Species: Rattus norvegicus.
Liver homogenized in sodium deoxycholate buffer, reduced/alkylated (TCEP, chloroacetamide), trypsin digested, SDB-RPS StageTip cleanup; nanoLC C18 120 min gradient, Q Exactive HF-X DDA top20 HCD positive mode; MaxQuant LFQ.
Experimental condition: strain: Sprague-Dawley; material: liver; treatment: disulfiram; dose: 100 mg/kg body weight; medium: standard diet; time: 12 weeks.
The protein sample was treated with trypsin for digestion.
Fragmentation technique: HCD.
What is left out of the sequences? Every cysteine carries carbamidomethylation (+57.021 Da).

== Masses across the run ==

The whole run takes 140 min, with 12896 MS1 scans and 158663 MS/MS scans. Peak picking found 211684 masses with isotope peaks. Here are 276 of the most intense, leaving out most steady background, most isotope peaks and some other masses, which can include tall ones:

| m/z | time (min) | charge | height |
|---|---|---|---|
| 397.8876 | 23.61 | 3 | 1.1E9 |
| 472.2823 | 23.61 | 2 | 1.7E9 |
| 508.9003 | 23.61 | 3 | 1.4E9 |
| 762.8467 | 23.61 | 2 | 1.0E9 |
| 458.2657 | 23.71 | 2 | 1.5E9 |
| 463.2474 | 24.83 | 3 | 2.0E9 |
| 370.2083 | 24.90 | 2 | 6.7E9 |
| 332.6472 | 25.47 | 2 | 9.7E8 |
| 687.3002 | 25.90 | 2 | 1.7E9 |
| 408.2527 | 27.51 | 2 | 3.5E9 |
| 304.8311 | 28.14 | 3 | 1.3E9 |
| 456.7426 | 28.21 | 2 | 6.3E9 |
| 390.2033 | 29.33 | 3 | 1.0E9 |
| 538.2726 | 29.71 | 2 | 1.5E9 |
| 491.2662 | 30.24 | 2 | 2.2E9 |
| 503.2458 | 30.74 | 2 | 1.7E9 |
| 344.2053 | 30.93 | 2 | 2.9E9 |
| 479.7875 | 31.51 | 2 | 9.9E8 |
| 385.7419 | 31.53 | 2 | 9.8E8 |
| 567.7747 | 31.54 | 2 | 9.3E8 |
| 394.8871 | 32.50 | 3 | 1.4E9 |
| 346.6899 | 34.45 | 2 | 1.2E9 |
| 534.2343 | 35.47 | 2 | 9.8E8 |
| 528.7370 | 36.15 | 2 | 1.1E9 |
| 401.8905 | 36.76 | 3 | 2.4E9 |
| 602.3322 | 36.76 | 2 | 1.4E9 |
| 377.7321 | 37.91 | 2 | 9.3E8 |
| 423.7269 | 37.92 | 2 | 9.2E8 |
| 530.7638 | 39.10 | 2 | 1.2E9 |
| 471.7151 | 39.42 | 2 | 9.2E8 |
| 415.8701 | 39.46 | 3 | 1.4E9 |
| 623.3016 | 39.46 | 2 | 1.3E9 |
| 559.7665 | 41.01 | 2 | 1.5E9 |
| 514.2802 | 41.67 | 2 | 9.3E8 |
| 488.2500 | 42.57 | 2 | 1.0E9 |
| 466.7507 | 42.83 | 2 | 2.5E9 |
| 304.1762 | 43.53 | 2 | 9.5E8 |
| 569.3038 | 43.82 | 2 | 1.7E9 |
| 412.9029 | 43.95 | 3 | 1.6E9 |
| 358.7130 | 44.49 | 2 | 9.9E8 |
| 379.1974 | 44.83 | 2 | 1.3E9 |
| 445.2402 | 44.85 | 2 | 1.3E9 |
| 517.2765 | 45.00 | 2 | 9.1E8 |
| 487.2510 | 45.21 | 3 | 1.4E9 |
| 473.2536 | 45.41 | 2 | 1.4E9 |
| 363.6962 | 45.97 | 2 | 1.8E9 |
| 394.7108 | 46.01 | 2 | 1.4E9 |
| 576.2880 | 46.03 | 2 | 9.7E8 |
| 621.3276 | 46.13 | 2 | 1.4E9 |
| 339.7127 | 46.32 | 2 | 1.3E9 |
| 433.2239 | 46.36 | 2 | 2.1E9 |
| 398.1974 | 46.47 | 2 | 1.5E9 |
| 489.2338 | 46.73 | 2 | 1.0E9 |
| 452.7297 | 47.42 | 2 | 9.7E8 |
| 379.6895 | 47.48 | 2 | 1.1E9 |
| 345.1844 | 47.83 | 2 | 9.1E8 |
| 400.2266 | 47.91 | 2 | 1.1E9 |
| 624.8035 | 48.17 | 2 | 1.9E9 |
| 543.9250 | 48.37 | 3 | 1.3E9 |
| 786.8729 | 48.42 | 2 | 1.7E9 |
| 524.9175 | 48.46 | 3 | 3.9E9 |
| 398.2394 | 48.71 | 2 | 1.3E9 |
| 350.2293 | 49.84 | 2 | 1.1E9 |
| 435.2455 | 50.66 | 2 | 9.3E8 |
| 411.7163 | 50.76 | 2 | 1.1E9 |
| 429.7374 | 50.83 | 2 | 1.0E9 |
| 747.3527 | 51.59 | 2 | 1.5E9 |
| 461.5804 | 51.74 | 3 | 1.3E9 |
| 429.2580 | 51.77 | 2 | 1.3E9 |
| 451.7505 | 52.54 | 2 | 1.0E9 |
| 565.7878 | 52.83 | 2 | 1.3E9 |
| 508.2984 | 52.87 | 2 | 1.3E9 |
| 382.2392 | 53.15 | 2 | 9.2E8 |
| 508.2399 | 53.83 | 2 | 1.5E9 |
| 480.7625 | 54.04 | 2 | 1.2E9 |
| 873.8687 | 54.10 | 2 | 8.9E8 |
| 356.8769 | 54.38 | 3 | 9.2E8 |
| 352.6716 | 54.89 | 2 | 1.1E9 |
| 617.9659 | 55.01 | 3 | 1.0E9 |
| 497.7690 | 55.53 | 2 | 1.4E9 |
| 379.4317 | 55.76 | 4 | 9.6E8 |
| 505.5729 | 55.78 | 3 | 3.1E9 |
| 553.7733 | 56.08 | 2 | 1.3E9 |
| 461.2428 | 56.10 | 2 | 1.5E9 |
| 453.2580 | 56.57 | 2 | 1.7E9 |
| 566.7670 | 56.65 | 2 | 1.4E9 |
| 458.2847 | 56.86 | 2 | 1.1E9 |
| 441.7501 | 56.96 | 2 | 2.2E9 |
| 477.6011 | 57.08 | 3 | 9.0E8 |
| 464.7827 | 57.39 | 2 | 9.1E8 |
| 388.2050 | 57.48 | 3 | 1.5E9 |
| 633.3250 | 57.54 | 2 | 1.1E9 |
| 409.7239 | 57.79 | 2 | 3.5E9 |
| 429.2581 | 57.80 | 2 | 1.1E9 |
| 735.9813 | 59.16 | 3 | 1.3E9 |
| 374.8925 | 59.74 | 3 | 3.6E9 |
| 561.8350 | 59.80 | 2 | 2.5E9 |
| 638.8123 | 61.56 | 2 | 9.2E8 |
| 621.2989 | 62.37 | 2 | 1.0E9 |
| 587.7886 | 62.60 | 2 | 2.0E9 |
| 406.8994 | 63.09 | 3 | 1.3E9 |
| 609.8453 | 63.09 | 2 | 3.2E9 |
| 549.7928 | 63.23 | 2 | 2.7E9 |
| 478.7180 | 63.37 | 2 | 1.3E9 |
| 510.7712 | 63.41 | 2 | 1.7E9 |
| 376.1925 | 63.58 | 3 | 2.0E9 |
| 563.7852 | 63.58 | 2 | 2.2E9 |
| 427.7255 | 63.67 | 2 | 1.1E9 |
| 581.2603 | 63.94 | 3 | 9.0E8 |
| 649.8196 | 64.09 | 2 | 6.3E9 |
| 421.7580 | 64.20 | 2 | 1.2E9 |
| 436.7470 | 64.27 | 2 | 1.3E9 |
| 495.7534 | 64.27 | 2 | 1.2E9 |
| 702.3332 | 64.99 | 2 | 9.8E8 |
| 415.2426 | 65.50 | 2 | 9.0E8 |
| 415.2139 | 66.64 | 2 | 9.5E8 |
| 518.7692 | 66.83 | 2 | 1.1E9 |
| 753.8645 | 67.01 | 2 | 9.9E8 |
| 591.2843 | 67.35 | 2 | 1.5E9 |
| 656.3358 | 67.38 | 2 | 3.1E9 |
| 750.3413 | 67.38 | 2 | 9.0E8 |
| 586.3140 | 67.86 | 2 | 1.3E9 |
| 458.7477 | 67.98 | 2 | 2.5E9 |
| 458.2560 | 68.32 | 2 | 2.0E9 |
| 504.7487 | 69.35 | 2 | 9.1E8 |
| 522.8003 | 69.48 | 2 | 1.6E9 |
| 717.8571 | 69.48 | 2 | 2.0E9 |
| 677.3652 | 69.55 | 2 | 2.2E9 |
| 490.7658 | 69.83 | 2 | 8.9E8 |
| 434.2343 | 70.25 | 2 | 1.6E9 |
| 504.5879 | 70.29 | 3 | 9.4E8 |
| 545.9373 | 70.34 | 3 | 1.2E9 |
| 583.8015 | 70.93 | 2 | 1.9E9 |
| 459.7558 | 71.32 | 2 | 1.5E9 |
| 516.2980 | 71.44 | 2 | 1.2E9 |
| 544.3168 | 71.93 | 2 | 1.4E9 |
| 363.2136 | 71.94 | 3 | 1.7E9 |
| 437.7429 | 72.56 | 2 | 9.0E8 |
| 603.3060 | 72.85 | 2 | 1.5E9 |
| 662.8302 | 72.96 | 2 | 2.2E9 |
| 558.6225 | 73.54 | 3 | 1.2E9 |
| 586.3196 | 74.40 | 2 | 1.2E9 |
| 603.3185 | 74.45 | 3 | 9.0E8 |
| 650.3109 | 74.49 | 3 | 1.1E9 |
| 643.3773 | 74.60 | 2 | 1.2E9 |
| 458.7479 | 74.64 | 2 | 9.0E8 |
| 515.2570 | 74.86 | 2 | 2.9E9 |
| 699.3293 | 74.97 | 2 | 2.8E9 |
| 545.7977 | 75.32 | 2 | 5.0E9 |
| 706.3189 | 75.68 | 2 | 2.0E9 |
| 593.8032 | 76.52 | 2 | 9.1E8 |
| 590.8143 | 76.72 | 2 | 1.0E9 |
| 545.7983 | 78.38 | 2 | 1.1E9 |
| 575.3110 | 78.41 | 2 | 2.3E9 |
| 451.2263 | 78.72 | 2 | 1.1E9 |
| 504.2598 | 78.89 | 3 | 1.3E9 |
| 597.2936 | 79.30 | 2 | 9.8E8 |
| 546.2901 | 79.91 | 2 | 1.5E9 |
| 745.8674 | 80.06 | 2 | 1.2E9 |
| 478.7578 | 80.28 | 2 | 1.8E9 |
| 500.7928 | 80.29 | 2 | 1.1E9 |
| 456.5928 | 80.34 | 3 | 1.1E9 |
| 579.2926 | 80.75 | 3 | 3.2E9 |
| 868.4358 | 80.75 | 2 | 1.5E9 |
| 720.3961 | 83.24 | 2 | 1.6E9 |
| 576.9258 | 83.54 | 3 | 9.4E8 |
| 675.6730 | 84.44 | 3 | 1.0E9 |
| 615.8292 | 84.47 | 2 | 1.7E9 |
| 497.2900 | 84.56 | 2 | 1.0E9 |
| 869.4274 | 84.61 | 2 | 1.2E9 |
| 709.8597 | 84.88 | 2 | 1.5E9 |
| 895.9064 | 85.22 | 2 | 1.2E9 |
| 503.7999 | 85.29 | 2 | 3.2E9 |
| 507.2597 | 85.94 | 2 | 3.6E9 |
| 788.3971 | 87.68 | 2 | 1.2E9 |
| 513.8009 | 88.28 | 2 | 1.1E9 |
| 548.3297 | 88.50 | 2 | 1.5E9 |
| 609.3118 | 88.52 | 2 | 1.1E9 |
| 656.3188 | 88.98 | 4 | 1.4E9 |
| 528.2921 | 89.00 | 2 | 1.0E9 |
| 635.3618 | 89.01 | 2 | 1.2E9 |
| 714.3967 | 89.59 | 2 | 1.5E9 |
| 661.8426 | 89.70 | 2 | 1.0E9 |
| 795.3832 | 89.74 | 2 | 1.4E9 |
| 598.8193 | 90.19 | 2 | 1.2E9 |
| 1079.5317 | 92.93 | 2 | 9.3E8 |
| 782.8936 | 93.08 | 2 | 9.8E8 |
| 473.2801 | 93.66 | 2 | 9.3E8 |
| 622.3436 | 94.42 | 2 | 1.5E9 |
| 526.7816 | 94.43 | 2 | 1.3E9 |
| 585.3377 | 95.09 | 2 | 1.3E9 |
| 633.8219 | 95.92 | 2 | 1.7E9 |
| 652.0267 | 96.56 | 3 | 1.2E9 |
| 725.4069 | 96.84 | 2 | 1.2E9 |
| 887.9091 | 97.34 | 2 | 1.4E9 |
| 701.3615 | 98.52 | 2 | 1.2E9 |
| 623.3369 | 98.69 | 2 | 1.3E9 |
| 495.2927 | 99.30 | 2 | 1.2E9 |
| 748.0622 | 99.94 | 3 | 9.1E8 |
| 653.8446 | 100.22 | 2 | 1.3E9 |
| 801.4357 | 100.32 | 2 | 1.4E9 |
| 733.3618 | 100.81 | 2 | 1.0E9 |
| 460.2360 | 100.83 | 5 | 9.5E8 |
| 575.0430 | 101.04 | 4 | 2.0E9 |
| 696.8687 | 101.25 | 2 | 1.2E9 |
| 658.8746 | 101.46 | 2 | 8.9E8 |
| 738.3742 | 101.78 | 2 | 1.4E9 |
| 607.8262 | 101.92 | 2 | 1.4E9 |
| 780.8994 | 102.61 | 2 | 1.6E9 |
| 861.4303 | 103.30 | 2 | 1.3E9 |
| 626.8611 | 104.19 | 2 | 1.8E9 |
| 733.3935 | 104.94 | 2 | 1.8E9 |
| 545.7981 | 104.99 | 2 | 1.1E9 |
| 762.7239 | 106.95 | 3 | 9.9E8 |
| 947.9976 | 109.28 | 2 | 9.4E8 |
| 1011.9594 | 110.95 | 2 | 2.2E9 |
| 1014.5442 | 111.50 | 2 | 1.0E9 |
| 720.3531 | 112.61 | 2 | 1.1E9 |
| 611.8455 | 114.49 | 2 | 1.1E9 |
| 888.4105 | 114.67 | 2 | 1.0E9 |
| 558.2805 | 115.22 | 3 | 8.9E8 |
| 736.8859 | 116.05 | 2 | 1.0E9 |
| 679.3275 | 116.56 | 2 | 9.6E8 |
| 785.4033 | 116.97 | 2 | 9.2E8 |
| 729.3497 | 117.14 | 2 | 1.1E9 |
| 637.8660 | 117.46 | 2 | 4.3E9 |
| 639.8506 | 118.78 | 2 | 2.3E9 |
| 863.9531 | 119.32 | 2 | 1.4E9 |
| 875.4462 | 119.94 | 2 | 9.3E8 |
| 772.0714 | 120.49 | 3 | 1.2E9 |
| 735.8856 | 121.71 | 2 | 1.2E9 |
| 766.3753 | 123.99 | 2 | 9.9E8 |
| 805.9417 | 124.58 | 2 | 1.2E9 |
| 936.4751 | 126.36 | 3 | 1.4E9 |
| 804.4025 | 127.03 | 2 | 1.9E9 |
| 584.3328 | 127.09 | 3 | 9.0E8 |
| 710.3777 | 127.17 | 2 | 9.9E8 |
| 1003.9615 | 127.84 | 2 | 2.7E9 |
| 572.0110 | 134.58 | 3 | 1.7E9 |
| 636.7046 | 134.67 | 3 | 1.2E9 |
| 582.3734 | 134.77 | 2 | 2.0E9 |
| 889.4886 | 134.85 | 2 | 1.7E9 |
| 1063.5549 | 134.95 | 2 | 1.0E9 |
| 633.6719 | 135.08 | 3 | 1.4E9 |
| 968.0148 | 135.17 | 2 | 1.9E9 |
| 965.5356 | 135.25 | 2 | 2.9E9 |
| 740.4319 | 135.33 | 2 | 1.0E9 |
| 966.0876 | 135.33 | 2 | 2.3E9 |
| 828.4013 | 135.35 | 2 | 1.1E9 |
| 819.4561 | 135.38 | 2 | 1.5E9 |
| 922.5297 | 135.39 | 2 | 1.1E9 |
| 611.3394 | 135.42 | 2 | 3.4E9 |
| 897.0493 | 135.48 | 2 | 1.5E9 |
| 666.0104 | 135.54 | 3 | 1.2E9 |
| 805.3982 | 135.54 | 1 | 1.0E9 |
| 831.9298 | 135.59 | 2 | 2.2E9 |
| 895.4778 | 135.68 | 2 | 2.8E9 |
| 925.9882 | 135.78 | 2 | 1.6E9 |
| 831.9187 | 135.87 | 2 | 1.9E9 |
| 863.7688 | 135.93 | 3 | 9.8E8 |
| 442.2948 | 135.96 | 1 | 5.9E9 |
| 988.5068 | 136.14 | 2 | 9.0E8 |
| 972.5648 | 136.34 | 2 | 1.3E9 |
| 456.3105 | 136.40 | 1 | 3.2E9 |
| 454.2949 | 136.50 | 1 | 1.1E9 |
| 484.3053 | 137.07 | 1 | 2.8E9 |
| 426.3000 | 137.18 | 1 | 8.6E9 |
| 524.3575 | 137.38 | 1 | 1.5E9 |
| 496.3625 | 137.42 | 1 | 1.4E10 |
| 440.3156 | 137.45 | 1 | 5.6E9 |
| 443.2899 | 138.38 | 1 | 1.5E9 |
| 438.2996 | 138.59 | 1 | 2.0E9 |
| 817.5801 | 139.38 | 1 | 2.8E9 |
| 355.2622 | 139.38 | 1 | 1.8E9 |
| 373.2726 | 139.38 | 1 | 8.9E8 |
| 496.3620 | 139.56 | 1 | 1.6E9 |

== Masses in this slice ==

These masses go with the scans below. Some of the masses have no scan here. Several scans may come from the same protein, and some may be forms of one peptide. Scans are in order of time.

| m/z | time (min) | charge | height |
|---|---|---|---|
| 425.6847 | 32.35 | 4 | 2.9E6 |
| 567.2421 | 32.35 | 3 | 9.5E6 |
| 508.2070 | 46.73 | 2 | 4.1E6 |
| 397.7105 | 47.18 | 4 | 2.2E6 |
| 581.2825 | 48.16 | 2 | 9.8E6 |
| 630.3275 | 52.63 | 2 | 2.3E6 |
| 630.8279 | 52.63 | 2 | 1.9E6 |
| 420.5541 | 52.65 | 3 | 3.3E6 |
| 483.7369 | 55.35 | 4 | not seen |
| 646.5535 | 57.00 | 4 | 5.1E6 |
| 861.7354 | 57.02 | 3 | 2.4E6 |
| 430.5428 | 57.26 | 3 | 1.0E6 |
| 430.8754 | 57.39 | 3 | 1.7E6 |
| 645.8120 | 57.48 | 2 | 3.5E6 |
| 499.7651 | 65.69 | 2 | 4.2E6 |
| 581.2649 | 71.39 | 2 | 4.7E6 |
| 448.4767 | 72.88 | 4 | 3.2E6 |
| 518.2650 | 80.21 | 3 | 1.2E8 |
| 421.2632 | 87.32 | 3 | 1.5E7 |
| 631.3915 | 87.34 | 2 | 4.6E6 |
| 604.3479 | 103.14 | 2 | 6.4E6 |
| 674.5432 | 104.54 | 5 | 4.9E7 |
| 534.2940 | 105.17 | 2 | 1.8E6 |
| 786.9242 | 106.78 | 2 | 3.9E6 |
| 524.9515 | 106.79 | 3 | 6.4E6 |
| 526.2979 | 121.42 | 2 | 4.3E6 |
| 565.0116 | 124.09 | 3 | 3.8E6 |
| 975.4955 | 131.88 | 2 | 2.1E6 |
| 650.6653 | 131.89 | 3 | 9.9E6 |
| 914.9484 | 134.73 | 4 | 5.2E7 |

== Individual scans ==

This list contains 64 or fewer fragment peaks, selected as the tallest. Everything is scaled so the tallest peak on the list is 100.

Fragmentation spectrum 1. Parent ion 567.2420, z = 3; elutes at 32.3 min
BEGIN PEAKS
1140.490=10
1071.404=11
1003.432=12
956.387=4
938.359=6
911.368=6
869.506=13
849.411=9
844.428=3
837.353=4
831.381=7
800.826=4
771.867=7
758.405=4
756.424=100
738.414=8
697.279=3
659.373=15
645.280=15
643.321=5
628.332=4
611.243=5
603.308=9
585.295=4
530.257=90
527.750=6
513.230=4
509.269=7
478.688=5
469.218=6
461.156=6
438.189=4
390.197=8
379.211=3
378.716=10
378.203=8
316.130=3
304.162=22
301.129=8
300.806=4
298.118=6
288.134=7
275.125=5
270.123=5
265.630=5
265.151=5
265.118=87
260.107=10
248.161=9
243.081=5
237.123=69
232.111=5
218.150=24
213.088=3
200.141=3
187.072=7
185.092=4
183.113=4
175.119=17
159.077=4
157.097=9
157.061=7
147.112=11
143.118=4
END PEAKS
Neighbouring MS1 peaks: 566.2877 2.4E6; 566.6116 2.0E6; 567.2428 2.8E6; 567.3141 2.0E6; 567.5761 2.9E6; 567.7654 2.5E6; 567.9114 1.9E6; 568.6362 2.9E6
Annotated peaks:
* 175.119 = y1
* 304.162 = y2
* 530.257 = y4
* 265.630 = y4^2
* 645.280 = y5
* 831.381 = y7
* 1003.432 = y9
* 1140.490 = y10
* 800.826 = y13^2
* 260.107 = b2
* 697.279 = b5
* 478.688 = b8^2
* 513.230 = y4-NH3
* 938.359 = b8-H2O
* 232.111 = a2
* 438.189 = YHH internal
Likeliest peptide: VCYHHGDSVDPEER
Chance of being right: 99%
Probable second peptide in the scan: TYIPPKGETK/2 at m/z 567.31, with y1 147.112, y2 248.161, b2 265.118, b3 378.203, y6 659.373, y7 756.424, y8 869.506

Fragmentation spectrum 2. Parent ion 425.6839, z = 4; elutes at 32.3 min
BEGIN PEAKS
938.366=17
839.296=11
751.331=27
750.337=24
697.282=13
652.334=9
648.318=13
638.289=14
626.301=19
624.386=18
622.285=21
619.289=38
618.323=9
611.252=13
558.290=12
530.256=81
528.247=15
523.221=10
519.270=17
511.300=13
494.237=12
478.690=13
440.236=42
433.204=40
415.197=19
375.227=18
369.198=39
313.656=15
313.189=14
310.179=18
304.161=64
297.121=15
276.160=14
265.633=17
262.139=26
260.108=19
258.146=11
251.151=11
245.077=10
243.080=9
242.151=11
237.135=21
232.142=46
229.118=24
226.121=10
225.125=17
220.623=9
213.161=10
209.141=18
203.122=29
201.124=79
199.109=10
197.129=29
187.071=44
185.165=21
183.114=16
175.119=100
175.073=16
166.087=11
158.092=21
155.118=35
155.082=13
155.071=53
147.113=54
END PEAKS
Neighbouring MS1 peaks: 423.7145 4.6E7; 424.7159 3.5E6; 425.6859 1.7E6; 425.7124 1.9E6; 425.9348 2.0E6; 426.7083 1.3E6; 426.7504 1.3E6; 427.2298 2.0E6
The same neutral mass as scan 1, in a different charge state and at about the same time. Recurring here: scan 1's b2, b5, b8^2, y1, y2, y4 and y4^2.
Annotated peaks:
* 175.119 = y1
* 304.161 = y2
* 433.204 = y3
* 530.256 = y4
* 265.633 = y4^2
* 260.108 = b2
* 697.282 = b5
* 478.690 = b8^2
* 158.092 = y1-NH3
* 415.197 = y3-H2O
* 938.366 = b8-H2O
Likeliest peptide: VCYHHGDSVDPEER
Chance of being right: 99%

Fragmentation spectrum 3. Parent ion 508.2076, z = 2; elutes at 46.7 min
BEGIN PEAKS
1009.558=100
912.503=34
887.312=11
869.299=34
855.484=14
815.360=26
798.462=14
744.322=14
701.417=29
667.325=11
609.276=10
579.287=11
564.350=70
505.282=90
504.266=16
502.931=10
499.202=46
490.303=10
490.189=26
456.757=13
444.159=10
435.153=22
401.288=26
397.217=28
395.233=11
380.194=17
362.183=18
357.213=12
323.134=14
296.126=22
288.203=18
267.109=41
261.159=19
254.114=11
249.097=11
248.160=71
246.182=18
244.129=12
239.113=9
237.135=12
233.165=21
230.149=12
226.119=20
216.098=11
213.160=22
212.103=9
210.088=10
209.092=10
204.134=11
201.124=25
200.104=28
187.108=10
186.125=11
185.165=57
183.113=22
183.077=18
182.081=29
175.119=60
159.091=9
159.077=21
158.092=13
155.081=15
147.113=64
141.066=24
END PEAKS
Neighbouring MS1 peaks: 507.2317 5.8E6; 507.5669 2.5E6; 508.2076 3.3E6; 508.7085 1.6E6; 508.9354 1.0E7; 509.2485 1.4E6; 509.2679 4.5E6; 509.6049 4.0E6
Annotated peaks: -
Likeliest peptide: unidentified

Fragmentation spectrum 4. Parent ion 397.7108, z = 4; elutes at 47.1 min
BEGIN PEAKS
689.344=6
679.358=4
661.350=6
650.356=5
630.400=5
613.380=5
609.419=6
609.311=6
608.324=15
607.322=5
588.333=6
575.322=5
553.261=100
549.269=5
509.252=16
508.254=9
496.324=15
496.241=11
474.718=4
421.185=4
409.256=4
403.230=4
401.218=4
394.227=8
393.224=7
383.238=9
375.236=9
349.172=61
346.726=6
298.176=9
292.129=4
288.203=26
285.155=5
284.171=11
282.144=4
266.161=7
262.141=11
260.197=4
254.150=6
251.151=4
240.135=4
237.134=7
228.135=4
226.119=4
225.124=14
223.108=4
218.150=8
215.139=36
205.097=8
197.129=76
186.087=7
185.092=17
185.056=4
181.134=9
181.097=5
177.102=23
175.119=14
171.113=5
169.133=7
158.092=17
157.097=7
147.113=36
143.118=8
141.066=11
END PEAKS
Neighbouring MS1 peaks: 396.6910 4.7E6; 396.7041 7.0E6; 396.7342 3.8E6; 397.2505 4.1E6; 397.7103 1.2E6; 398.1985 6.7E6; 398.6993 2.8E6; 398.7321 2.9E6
Annotated peaks:
* 147.113 = y1
* 218.150 = y2
* 661.350 = y6
* 474.718 = y9^2
Likeliest peptide: LKVEGLDGDGEKEAK
Chance of being right: 90%

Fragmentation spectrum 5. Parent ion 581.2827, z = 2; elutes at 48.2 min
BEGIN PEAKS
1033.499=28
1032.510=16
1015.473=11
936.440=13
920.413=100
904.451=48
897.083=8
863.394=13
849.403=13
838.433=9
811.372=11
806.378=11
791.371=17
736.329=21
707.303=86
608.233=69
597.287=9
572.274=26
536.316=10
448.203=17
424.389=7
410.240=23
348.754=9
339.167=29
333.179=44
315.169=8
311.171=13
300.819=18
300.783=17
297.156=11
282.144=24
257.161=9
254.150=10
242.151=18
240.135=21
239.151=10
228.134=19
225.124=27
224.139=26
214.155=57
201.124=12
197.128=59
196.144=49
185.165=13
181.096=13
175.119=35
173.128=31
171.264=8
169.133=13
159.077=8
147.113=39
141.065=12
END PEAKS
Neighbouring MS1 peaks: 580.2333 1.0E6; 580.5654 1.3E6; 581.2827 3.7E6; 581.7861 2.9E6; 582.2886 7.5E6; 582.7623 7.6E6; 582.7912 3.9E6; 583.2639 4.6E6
Annotated peaks:
* 147.113 = y1
* 333.179 = y3
* 448.203 = y4
* 608.233 = y5
* 707.303 = y6
* 806.378 = y7
* 863.394 = y8
* 920.413 = y9
* 1033.499 = y10
* 242.151 = b2
* 315.169 = y3-H2O
* 1015.473 = y10-H2O
* 224.139 = b2-H2O
* 225.124 = b2-NH3
* 282.144 = b3-NH3
* 339.167 = b4-NH3
* 536.316 = b6-H2O
* 811.372 = b8-H2O
* 214.155 = a2
* 572.274 = parent-H2O^2
* 228.134 = LGG internal
Likeliest peptide: QLGGVVCDGEK
Chance of being right: 99%

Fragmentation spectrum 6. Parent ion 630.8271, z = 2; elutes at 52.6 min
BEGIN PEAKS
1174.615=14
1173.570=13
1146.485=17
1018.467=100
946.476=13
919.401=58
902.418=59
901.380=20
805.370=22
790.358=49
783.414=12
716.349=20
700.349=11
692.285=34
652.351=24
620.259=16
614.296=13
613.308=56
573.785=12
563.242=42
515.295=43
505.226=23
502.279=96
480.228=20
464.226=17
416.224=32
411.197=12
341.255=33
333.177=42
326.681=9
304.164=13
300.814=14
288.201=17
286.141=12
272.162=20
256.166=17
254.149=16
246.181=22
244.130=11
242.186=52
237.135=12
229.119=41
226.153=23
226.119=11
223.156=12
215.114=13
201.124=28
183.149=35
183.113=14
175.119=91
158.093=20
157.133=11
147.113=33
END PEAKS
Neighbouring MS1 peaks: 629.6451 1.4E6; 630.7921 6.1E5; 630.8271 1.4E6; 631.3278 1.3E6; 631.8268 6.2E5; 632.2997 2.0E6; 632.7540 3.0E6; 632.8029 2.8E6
Annotated peaks:
* 147.113 = y1
* 333.177 = y3
* 505.226 = y5
* 790.358 = y8
* 919.401 = y9
* 1018.467 = y10
* 573.785 = y11^2
* 242.186 = b2
* 341.255 = b3
* 286.141 = VEG internal
Likeliest peptide: LKVEGLDGDGEK isolated at M+1
Chance of being right: 99%

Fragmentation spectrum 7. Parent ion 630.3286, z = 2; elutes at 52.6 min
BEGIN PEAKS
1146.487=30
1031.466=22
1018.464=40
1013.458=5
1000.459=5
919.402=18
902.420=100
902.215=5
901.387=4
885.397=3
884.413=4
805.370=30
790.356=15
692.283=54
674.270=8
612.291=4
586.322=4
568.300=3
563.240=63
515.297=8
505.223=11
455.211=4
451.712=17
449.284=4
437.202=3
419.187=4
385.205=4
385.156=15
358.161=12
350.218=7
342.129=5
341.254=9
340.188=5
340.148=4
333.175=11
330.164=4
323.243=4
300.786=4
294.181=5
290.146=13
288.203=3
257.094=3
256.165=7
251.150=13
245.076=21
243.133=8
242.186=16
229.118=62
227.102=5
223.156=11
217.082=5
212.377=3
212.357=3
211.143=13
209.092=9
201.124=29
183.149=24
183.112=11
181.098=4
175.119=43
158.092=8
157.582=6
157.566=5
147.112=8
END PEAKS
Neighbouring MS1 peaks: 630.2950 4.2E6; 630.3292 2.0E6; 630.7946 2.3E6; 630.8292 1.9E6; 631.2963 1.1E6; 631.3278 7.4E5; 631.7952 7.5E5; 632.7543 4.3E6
Annotated peaks:
* 147.112 = y1
* 333.175 = y3
* 505.223 = y5
* 790.356 = y8
* 919.402 = y9
* 1018.464 = y10
* 242.186 = b2
* 341.254 = b3
* 358.161 = y7-H2O^2
* 901.387 = y9-H2O
* 1000.459 = y10-H2O
* 323.243 = b3-H2O
Likeliest peptide: LKVEGLDGDGEK
Chance of being right: 99%
Probable second peptide in the scan: IDEPLEGSEDR/2 at m/z 630.29, with y1 175.119, b2 229.118, y2 290.146, y3 419.187, b4 455.211, y5 563.240, b5 568.300, y6 692.283, y7 805.370, y8 902.420, y9 1031.466, y10 1146.487

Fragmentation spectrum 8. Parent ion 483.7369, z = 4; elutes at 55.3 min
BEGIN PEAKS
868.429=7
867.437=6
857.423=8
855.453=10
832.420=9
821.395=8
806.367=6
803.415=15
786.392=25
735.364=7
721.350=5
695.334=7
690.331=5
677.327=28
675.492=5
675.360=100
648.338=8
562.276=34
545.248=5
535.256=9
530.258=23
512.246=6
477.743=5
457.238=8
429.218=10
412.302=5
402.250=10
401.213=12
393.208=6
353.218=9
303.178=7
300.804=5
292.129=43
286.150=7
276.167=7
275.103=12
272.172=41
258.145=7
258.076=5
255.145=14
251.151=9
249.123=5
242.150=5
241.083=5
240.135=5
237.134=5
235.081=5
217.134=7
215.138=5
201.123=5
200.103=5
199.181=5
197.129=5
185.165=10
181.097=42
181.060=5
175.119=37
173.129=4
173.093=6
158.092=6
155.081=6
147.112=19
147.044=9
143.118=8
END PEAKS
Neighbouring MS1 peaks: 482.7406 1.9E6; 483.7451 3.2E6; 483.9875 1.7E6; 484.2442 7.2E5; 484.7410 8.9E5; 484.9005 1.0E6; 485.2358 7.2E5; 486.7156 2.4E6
Annotated peaks:
* 175.119 = y1
* 272.172 = y2
* 401.213 = y3
* 530.258 = y4
* 677.327 = y5
* 806.367 = y6
* 857.423 = b8
* 429.218 = b8^2
* 477.743 = b9^2
* 158.092 = y1-NH3
* 255.145 = y2-NH3
* 512.246 = y4-H2O
Likeliest peptide: KVSHQGYGPATEFEEPR
Chance of being right: 99%

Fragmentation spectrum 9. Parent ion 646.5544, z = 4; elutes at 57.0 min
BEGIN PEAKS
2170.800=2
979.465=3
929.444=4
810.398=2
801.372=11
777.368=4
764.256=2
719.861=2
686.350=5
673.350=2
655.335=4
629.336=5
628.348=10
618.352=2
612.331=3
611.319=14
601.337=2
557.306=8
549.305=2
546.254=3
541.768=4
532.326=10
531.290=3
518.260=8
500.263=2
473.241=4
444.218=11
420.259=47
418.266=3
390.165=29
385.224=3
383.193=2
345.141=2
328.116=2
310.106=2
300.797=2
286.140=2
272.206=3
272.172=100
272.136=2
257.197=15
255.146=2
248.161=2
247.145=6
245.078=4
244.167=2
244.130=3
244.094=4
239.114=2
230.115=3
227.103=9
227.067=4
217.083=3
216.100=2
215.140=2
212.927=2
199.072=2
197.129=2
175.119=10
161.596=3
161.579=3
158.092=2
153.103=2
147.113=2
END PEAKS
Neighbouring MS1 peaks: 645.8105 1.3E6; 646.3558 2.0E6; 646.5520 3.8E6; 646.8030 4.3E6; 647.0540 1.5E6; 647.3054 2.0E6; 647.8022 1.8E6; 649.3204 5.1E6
Annotated peaks:
* 175.119 = y1
* 272.172 = y2
* 444.218 = y4
* 557.306 = y5
* 686.350 = y6
* 801.372 = y7
* 929.444 = y8
* 244.130 = b2
* 473.241 = b4
* 673.350 = b6
* 810.398 = b7
* 541.768 = b10^2
* 655.335 = b12^2
* 719.861 = b13^2
* 777.368 = b14^2
* 158.092 = y1-NH3
* 255.146 = y2-NH3
* 227.103 = b2-NH3
* 199.072 = DT-H2O internal
* 216.100 = NE-CO internal
* 217.083 = DT internal
* 227.067 = ED-H2O internal
* 230.115 = TQ internal
* 244.094 = NE internal
* 245.078 = ED internal
* 286.140 = LGD internal
* 345.141 = DTQ internal
* 383.193 = LGDP internal
Likeliest peptide: KDTQTVHSNALNEDTQDELGDPR
Chance of being right: 99%

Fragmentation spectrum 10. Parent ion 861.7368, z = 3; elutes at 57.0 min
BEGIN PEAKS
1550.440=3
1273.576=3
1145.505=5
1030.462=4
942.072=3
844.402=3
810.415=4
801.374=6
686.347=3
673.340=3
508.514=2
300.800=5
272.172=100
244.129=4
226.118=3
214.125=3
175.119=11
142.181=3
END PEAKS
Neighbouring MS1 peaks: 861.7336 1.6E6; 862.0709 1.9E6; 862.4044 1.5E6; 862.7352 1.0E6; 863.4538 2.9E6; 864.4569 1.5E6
The same neutral mass as scan 9, in a different charge state and at about the same time. Shared peaks include that scan's b2, b7, y1, y2, y6 and y7.
Annotated peaks:
* 175.119 = y1
* 272.172 = y2
* 686.347 = y6
* 801.374 = y7
* 1145.505 = y10
* 244.129 = b2
* 810.415 = b7
* 226.118 = b2-H2O
Likeliest peptide: KDTQTVHSNALNEDTQDELGDPR
Chance of being right: 90%

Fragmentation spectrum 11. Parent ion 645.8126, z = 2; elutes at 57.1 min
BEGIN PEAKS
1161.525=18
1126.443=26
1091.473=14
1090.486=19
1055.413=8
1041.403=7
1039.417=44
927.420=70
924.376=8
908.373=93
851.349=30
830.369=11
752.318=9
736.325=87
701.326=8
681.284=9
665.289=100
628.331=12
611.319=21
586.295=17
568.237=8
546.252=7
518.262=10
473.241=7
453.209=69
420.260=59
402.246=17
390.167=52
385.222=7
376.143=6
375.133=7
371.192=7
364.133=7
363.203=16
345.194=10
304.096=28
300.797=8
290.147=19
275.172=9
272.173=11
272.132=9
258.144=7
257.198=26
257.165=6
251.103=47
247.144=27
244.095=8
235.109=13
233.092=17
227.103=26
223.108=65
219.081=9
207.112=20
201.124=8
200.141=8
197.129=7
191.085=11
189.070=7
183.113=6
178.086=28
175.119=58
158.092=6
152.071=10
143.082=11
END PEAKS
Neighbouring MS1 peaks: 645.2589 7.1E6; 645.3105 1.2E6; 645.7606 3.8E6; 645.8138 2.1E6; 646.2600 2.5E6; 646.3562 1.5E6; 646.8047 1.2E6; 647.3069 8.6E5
Annotated peaks:
* 175.119 = y1
* 586.295 = y4
* 701.326 = y5
* 830.369 = y6
* 927.420 = y7
* 1090.486 = y8
* 1161.525 = y9
* 200.141 = b2
* 363.203 = b3
* 158.092 = y1-NH3
* 183.113 = b2-NH3
* 345.194 = b3-H2O
Likeliest peptide: KAYPEDFYTR isolated at M+1
Chance of being right: 99%

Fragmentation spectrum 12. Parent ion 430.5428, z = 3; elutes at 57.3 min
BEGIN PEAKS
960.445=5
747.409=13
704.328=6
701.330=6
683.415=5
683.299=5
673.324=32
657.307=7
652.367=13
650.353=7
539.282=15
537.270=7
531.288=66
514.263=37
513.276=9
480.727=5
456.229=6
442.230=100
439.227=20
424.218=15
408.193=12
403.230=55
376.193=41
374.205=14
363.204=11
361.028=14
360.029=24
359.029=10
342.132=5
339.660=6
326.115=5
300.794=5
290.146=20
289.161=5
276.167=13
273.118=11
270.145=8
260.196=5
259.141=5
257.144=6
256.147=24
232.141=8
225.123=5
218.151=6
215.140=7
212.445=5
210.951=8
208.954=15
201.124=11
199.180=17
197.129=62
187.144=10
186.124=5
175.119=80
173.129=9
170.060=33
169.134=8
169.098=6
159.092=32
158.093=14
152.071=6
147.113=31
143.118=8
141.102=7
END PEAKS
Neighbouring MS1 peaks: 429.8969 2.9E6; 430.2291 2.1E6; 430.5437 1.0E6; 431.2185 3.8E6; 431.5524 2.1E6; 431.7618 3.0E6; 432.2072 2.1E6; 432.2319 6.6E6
Annotated peaks:
* 175.119 = y1
* 276.167 = y2
* 439.227 = y3
* 701.330 = y5
* 363.204 = b3
* 704.328 = b6
* 158.093 = y1-NH3
* 259.141 = y2-NH3
Likeliest peptide: KAYPEDFYTR
Chance of being right: 90%

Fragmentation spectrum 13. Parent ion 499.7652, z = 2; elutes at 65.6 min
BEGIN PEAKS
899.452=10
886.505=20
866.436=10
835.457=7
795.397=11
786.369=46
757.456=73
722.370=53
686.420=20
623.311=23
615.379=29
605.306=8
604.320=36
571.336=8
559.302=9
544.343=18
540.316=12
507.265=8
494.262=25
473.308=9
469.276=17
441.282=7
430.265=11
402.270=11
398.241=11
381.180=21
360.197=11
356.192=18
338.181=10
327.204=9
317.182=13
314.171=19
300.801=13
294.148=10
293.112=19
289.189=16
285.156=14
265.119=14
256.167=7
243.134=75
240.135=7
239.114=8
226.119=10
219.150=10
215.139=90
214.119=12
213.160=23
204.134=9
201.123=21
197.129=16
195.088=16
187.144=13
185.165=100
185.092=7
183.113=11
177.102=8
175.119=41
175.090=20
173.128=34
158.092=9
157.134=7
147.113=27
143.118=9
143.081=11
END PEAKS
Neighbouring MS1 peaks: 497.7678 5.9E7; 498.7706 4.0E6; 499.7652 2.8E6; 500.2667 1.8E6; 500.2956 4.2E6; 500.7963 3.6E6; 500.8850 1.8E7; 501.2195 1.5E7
Annotated peaks:
* 147.113 = y1
* 294.148 = y2
* 381.180 = y3
* 494.262 = y4
* 623.311 = y5
* 786.369 = y6
* 899.452 = y7
* 213.160 = b2
* 317.182 = y3-CH4SO
* 430.265 = y4-CH4SO
* 722.370 = y6-CH4SO
* 835.457 = y7-CH4SO
* 185.165 = a2
Likeliest peptide: VLYELSM(+15.99)K
Chance of being right: 99%
Probable second peptide in the scan: LEAAAAALAAK/2 at m/z 500.30, with b2 243.134, y3 289.189, b3 314.171, y4 402.270, y5 473.308, y6 544.343, y7 615.379, y8 686.420, y9 757.456, y10 886.505

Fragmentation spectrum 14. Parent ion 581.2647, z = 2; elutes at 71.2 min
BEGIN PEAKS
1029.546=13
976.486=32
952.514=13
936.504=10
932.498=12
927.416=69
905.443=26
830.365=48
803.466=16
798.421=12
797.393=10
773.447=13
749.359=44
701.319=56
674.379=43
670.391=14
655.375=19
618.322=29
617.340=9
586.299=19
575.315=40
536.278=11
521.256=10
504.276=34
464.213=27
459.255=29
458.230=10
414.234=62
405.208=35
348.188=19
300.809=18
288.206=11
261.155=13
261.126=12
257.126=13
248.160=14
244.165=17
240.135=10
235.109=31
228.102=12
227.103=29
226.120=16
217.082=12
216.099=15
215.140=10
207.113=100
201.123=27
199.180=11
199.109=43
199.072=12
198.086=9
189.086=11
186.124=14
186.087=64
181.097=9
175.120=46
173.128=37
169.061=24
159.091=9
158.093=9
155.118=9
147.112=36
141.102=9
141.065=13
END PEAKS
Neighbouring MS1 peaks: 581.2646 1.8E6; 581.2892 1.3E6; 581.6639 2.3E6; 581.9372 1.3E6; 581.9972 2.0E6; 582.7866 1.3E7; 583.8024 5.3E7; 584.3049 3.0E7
Compared with scan 12, this peptide measures about 128.09 Da lighter. Recurring here: scan 12's y1 and y5. Moved by the same mass: that scan's b3 to 235.109 (b2 here).
Annotated peaks:
* 175.120 = y1
* 586.299 = y4
* 701.319 = y5
* 830.365 = y6
* 927.416 = y7
* 464.213 = y7^2
* 235.109 = b2
* 158.093 = y1-NH3
* 207.113 = a2
Likeliest peptide: AYPEDFYTR
Chance of being right: 99%

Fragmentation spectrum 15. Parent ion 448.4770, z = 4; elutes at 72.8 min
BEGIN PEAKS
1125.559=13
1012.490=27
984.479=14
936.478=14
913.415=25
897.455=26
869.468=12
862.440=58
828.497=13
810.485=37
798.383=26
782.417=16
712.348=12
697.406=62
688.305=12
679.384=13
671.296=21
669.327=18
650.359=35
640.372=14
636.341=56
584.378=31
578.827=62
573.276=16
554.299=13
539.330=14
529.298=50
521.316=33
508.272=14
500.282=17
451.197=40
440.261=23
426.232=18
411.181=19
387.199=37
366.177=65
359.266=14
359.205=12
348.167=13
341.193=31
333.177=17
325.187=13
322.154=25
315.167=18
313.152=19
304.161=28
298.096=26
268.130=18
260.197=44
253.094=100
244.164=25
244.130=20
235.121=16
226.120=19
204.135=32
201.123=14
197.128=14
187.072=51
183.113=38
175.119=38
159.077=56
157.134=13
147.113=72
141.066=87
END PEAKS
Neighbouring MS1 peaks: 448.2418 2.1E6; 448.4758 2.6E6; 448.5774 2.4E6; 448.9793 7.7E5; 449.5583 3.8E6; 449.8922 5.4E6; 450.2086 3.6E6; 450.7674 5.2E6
Annotated peaks:
* 175.119 = y1
* 304.161 = y2
* 451.197 = y3
* 253.094 = b2
* 366.177 = b3
* 508.272 = b9^2
* 387.199 = y3-CH4SO
* 500.282 = y4-CH4SO
* 348.167 = b3-H2O
* 869.468 = b8-NH3
Likeliest peptide: DHLPGLRPEPDIM(+15.99)ER
Chance of being right: 90%

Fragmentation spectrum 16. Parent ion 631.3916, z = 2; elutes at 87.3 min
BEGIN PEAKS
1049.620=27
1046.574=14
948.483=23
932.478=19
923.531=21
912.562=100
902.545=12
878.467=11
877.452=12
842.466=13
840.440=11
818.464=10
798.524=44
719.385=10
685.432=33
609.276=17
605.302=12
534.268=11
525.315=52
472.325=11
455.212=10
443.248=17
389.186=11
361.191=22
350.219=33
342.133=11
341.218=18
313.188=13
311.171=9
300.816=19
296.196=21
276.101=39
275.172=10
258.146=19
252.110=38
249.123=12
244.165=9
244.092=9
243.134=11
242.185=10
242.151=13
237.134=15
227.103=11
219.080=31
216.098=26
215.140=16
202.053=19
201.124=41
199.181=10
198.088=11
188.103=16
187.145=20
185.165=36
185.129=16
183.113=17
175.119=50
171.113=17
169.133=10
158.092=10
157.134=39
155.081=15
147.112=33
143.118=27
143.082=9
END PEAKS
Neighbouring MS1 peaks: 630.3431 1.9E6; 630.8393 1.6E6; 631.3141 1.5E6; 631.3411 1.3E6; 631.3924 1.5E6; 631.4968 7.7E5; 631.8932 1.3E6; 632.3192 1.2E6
Annotated peaks:
* 175.119 = y1
* 472.325 = y4
* 685.432 = y6
* 798.524 = y7
* 912.562 = y8
* 1049.620 = y9
* 525.315 = y9^2
* 350.219 = b3
* 158.092 = y1-NH3
* 185.165 = a2
Likeliest peptide: LVHNLNVILAR
Chance of being right: 99%

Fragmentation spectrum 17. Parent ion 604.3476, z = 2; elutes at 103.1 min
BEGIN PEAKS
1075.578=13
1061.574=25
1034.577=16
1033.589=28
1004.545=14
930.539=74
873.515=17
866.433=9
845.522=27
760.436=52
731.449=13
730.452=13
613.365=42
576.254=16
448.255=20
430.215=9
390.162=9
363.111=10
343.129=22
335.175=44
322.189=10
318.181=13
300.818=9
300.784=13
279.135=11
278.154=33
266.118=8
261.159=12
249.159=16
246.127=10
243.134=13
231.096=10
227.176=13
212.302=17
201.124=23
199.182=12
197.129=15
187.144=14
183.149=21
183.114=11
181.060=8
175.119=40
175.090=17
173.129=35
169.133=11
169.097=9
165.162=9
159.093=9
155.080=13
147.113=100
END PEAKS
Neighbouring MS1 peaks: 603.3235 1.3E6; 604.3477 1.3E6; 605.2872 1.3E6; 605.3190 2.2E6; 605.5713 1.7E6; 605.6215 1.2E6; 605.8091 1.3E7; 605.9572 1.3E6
Annotated peaks:
* 147.113 = y1
* 278.154 = y2
* 335.175 = y3
* 448.255 = y4
* 613.365 = b5
* 760.436 = b6
* 873.515 = b7
* 930.539 = b8
* 1061.574 = b9
* 1033.589 = y9-H2O
* 845.522 = a7
* 199.182 = LL-CO internal
* 227.176 = LL internal
* 231.096 = TE internal
* 243.134 = EL internal
* 261.159 = LF internal
* 318.181 = FLG internal
Likeliest peptide: RTELLFLGMK
Chance of being right: 99%

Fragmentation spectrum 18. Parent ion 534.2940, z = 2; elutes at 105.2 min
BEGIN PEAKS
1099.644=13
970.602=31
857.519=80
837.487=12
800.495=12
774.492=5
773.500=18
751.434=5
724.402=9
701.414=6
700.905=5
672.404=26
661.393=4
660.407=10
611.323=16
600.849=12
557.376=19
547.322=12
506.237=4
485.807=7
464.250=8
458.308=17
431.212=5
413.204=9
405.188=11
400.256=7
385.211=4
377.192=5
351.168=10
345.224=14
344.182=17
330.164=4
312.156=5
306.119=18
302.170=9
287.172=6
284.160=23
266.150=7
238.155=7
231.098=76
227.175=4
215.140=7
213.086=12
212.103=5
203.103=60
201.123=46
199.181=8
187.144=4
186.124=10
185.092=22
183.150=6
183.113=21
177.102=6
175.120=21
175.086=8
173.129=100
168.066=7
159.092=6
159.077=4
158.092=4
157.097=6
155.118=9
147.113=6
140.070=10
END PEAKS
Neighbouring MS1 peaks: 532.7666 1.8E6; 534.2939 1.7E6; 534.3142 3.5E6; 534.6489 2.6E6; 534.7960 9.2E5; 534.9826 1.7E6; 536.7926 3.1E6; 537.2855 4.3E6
Annotated peaks:
* 147.113 = y1
* 351.168 = y3
* 464.250 = y4
* 611.323 = y5
* 724.402 = y6
* 837.487 = y7
* 231.098 = b2
* 344.182 = b3
* 287.172 = y3-CH4SO
* 400.256 = y4-CH4SO
* 547.322 = y5-CH4SO
* 660.407 = y6-CH4SO
* 213.086 = b2-H2O
* 203.103 = a2
Likeliest peptide: TELLFLGM(+15.99)K
Chance of being right: 99%
Probable second peptide in the scan: VTTVTEIGKDVIGLR/3 at m/z 534.31, with y1 175.120, b2 201.123, b3 302.170, y3 345.224, y4 458.308, y5 557.376, y6 672.404, y7 800.495, y8 857.519, y9 970.602, y10 1099.644

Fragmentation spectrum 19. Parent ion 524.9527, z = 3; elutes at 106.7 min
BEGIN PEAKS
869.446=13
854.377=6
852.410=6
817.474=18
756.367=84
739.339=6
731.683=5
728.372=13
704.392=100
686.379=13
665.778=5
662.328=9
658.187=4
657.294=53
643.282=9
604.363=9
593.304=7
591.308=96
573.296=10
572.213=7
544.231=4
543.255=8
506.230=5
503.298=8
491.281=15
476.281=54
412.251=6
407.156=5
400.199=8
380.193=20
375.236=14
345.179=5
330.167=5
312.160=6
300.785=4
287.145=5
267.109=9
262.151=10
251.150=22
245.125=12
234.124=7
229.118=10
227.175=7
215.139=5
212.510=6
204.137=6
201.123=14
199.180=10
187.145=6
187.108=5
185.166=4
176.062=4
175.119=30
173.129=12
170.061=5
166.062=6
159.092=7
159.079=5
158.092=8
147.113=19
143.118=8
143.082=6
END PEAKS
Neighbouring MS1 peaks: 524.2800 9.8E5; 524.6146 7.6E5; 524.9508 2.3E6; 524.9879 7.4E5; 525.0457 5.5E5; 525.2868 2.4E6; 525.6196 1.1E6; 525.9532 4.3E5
Annotated peaks:
* 175.119 = y1
* 262.151 = y2
* 375.236 = y3
* 476.281 = y4
* 591.308 = y5
* 704.392 = y6
* 817.474 = y7
* 251.150 = b2
* 380.193 = b3
* 543.255 = b4
* 657.294 = b5
* 756.367 = b6
* 869.446 = b7
* 158.092 = y1-NH3
* 245.125 = y2-NH3
* 573.296 = y5-H2O
* 686.379 = y6-H2O
* 739.339 = b6-NH3
* 852.410 = b7-NH3
* 728.372 = a6
* 173.129 = LS-CO internal
* 187.145 = TL-CO internal
* 199.180 = LL-CO internal
* 201.123 = LS internal
* 215.139 = TL internal
* 227.175 = LL internal
* 229.118 = LD internal
* 267.109 = HE internal
* 330.167 = LDT internal
* 407.156 = EYN internal
Likeliest peptide: IHEYNVLLDTLSR
Chance of being right: 99%

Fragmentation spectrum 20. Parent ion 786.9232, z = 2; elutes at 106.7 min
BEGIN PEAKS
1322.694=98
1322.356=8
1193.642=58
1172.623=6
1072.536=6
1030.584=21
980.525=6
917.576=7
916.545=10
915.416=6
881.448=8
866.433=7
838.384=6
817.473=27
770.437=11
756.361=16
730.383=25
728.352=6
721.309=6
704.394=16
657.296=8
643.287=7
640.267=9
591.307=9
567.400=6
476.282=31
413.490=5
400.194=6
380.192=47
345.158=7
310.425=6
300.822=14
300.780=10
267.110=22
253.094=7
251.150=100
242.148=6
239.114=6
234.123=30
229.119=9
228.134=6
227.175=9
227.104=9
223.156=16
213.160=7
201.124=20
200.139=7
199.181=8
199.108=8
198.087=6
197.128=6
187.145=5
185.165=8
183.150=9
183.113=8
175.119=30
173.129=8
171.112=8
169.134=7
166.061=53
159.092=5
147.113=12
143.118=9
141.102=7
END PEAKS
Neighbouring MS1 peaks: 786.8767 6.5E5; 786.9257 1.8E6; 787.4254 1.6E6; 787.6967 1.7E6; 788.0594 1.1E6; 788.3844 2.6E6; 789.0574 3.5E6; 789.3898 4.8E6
Same neutral mass as scan 19, in a different charge state and at about the same time. Recurring here: that scan's b3, b5, b6, y1, y4, y5, y6 and y7.
Annotated peaks:
* 175.119 = y1
* 476.282 = y4
* 591.307 = y5
* 704.394 = y6
* 817.473 = y7
* 916.545 = y8
* 1030.584 = y9
* 1193.642 = y10
* 1322.694 = y11
* 730.383 = y12^2
* 251.150 = b2
* 380.192 = b3
* 657.296 = b5
* 756.361 = b6
* 640.267 = b5-NH3
* 223.156 = a2
* 173.129 = LS-CO internal
* 183.113 = LS-H2O internal
* 185.165 = VL-CO internal
* 199.181 = LL-CO internal
* 201.124 = LS internal
* 213.160 = VL internal
* 227.175 = LL internal
* 229.119 = LD internal
* 239.114 = HE-CO internal
* 267.110 = HE internal
Likeliest peptide: IHEYNVLLDTLSR
Chance of being right: 99%

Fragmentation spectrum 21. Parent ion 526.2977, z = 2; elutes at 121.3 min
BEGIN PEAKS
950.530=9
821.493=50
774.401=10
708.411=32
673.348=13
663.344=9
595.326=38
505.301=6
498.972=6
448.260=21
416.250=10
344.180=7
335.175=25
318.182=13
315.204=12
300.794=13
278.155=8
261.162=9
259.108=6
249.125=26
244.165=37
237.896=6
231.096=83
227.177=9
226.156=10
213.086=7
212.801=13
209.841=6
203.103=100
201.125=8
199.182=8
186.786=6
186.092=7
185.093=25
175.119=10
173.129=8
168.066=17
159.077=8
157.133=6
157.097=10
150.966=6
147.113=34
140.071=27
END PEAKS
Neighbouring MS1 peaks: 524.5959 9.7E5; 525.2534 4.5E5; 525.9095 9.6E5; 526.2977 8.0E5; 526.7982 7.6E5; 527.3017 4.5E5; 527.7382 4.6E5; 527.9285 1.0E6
Compared with scan 18, this peptide measures about 15.99 Da lighter. Shared peaks include scan 18's b2, b3 and y1. Shifted by that mass: that scan's y3 to 335.175, y4 to 448.260, y5 to 595.326, y6 to 708.411, y7 to 821.493.
Annotated peaks:
* 147.113 = y1
* 278.155 = y2
* 335.175 = y3
* 448.260 = y4
* 595.326 = y5
* 708.411 = y6
* 821.493 = y7
* 950.530 = y8
* 231.096 = b2
* 344.180 = b3
* 213.086 = b2-H2O
* 203.103 = a2
* 199.182 = LL-CO internal
* 227.177 = LL internal
* 318.182 = FLG internal
Likeliest peptide: TELLFLGMK
Chance of being right: 99%

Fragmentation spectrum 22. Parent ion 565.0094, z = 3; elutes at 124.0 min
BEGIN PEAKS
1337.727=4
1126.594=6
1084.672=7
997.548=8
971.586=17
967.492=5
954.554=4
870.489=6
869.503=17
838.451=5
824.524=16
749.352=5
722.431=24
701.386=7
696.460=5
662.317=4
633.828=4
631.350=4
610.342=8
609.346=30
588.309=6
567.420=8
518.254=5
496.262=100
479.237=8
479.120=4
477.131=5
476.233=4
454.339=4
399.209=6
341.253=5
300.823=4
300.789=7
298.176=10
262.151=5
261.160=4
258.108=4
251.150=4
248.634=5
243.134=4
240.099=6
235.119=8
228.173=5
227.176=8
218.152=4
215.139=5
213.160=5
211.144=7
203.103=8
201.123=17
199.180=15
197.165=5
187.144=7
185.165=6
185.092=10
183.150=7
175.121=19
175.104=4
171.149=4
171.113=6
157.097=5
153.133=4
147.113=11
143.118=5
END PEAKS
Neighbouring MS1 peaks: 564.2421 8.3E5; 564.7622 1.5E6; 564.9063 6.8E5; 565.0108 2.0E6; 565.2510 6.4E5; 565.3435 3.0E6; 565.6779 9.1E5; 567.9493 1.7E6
Annotated peaks:
* 175.121 = y1
* 262.151 = y2
* 399.209 = y3
* 496.262 = y4
* 248.634 = y4^2
* 609.346 = y5
* 722.431 = y6
* 869.503 = y7
* 997.548 = y8
* 1126.594 = y9
* 228.173 = b2
* 341.253 = b3
* 454.339 = b4
* 567.420 = b5
* 696.460 = b6
* 824.524 = b7
* 971.586 = b8
* 1084.672 = b9
* 479.237 = y4-NH3
* 211.144 = b2-NH3
* 954.554 = b8-NH3
* 185.165 = VL-CO internal
* 199.180 = LL-CO internal
* 213.160 = VL internal
* 215.139 = LE-CO internal
* 227.176 = LL internal
* 235.119 = PH internal
* 240.099 = EQ-H2O internal
* 243.134 = LE internal
* 258.108 = EQ internal
* 261.160 = FL internal
Likeliest peptide: KVLLLEQFLLPHSR
Chance of being right: 99%

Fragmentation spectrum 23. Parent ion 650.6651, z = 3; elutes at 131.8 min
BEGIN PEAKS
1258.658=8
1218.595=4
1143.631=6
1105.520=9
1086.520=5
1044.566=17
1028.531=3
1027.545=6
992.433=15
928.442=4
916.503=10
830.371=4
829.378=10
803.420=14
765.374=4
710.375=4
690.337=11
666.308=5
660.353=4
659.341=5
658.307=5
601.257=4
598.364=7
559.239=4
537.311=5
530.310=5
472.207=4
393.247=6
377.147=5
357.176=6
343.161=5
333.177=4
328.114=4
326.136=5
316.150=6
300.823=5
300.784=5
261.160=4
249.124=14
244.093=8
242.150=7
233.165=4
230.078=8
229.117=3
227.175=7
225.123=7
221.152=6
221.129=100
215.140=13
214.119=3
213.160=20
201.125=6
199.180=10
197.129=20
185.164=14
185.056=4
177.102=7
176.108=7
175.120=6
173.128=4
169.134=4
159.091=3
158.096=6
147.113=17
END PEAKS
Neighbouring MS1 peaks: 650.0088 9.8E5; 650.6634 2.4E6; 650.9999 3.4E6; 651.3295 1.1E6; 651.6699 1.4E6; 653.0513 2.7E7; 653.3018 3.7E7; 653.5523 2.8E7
Annotated peaks:
* 147.113 = y1
* 393.247 = y3
* 197.129 = y3^2
* 530.310 = y4
* 690.337 = y5
* 803.420 = y6
* 916.503 = y7
* 1044.566 = y8
* 1143.631 = y9
* 1258.658 = y10
* 249.124 = b2
* 1027.545 = y8-NH3
* 221.129 = a2
* 199.180 = IL-CO internal
* 201.125 = DI-CO internal
* 227.175 = IL internal
* 229.117 = DI internal
* 242.150 = IQ internal
* 244.093 = QD internal
* 316.150 = SDI internal
* 343.161 = QDV internal
* 357.176 = DIQ internal
Likeliest peptide: TFSDIQDVQILCHFVK
Chance of being right: 99%

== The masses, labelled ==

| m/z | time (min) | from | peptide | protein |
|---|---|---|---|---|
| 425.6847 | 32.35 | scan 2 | VCYHHGDSVDPEER | Pipox |
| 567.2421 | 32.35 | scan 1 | VCYHHGDSVDPEER | Pipox |
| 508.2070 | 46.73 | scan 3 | no label | - |
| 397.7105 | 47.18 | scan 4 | LKVEGLDGDGEKEAK | Lrpap1 |
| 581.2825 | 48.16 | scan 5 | QLGGVVCDGEK | Pipox |
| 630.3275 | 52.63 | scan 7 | LKVEGLDGDGEK | Lrpap1 |
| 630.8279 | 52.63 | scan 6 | LKVEGLDGDGEK isolated at M+1 | Lrpap1 |
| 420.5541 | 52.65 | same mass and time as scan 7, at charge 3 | LKVEGLDGDGEK | Lrpap1 |
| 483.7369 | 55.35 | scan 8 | KVSHQGYGPATEFEEPR | Lrpap1 |
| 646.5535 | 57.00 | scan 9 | KDTQTVHSNALNEDTQDELGDPR | Lrpap1 |
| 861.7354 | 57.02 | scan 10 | KDTQTVHSNALNEDTQDELGDPR | Lrpap1 |
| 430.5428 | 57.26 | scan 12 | KAYPEDFYTR | Pipox |
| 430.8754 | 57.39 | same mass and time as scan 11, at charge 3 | KAYPEDFYTR isolated at M+1 | Pipox |
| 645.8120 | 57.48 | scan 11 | KAYPEDFYTR isolated at M+1 | Pipox |
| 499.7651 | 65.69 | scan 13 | VLYELSM(+15.99)K | Pipox |
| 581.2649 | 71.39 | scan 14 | AYPEDFYTR | Pipox |
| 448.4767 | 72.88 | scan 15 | DHLPGLRPEPDIM(+15.99)ER | Pipox |
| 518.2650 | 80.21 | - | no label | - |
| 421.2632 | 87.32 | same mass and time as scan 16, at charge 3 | LVHNLNVILAR | Lrpap1 |
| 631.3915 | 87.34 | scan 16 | LVHNLNVILAR | Lrpap1 |
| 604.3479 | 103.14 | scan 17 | RTELLFLGMK | Pipox |
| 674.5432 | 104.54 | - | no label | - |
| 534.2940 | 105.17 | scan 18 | TELLFLGM(+15.99)K | Pipox |
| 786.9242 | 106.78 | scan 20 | IHEYNVLLDTLSR | Lrpap1 |
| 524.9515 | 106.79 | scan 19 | IHEYNVLLDTLSR | Lrpap1 |
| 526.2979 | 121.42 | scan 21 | TELLFLGMK | Pipox |
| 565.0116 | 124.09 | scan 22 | KVLLLEQFLLPHSR | Pipox |
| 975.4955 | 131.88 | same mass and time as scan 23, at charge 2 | TFSDIQDVQILCHFVK | Pipox |
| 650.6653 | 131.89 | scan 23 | TFSDIQDVQILCHFVK | Pipox |
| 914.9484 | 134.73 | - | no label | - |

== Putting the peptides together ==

- Scans 1, 2, 5, 11, 12, 13, 14, 15, 17, 18, 21, 22 and 23: 10 peptides of RCG35090 (Pipox, A6HGZ4). These scans cover residues 32-45, 57-66, 89-98, 164-174, 270-283, 288-318 and 360-367 of its 390 residues.
- Scans 4, 6, 7, 8, 9, 10, 16, 19 and 20: 6 peptides of Alpha-2-macroglobulin receptor-associated protein (Lrpap1, Q99068). These scans cover residues 99-124, 131-153, 186-198 and 243-259 of its 360 residues.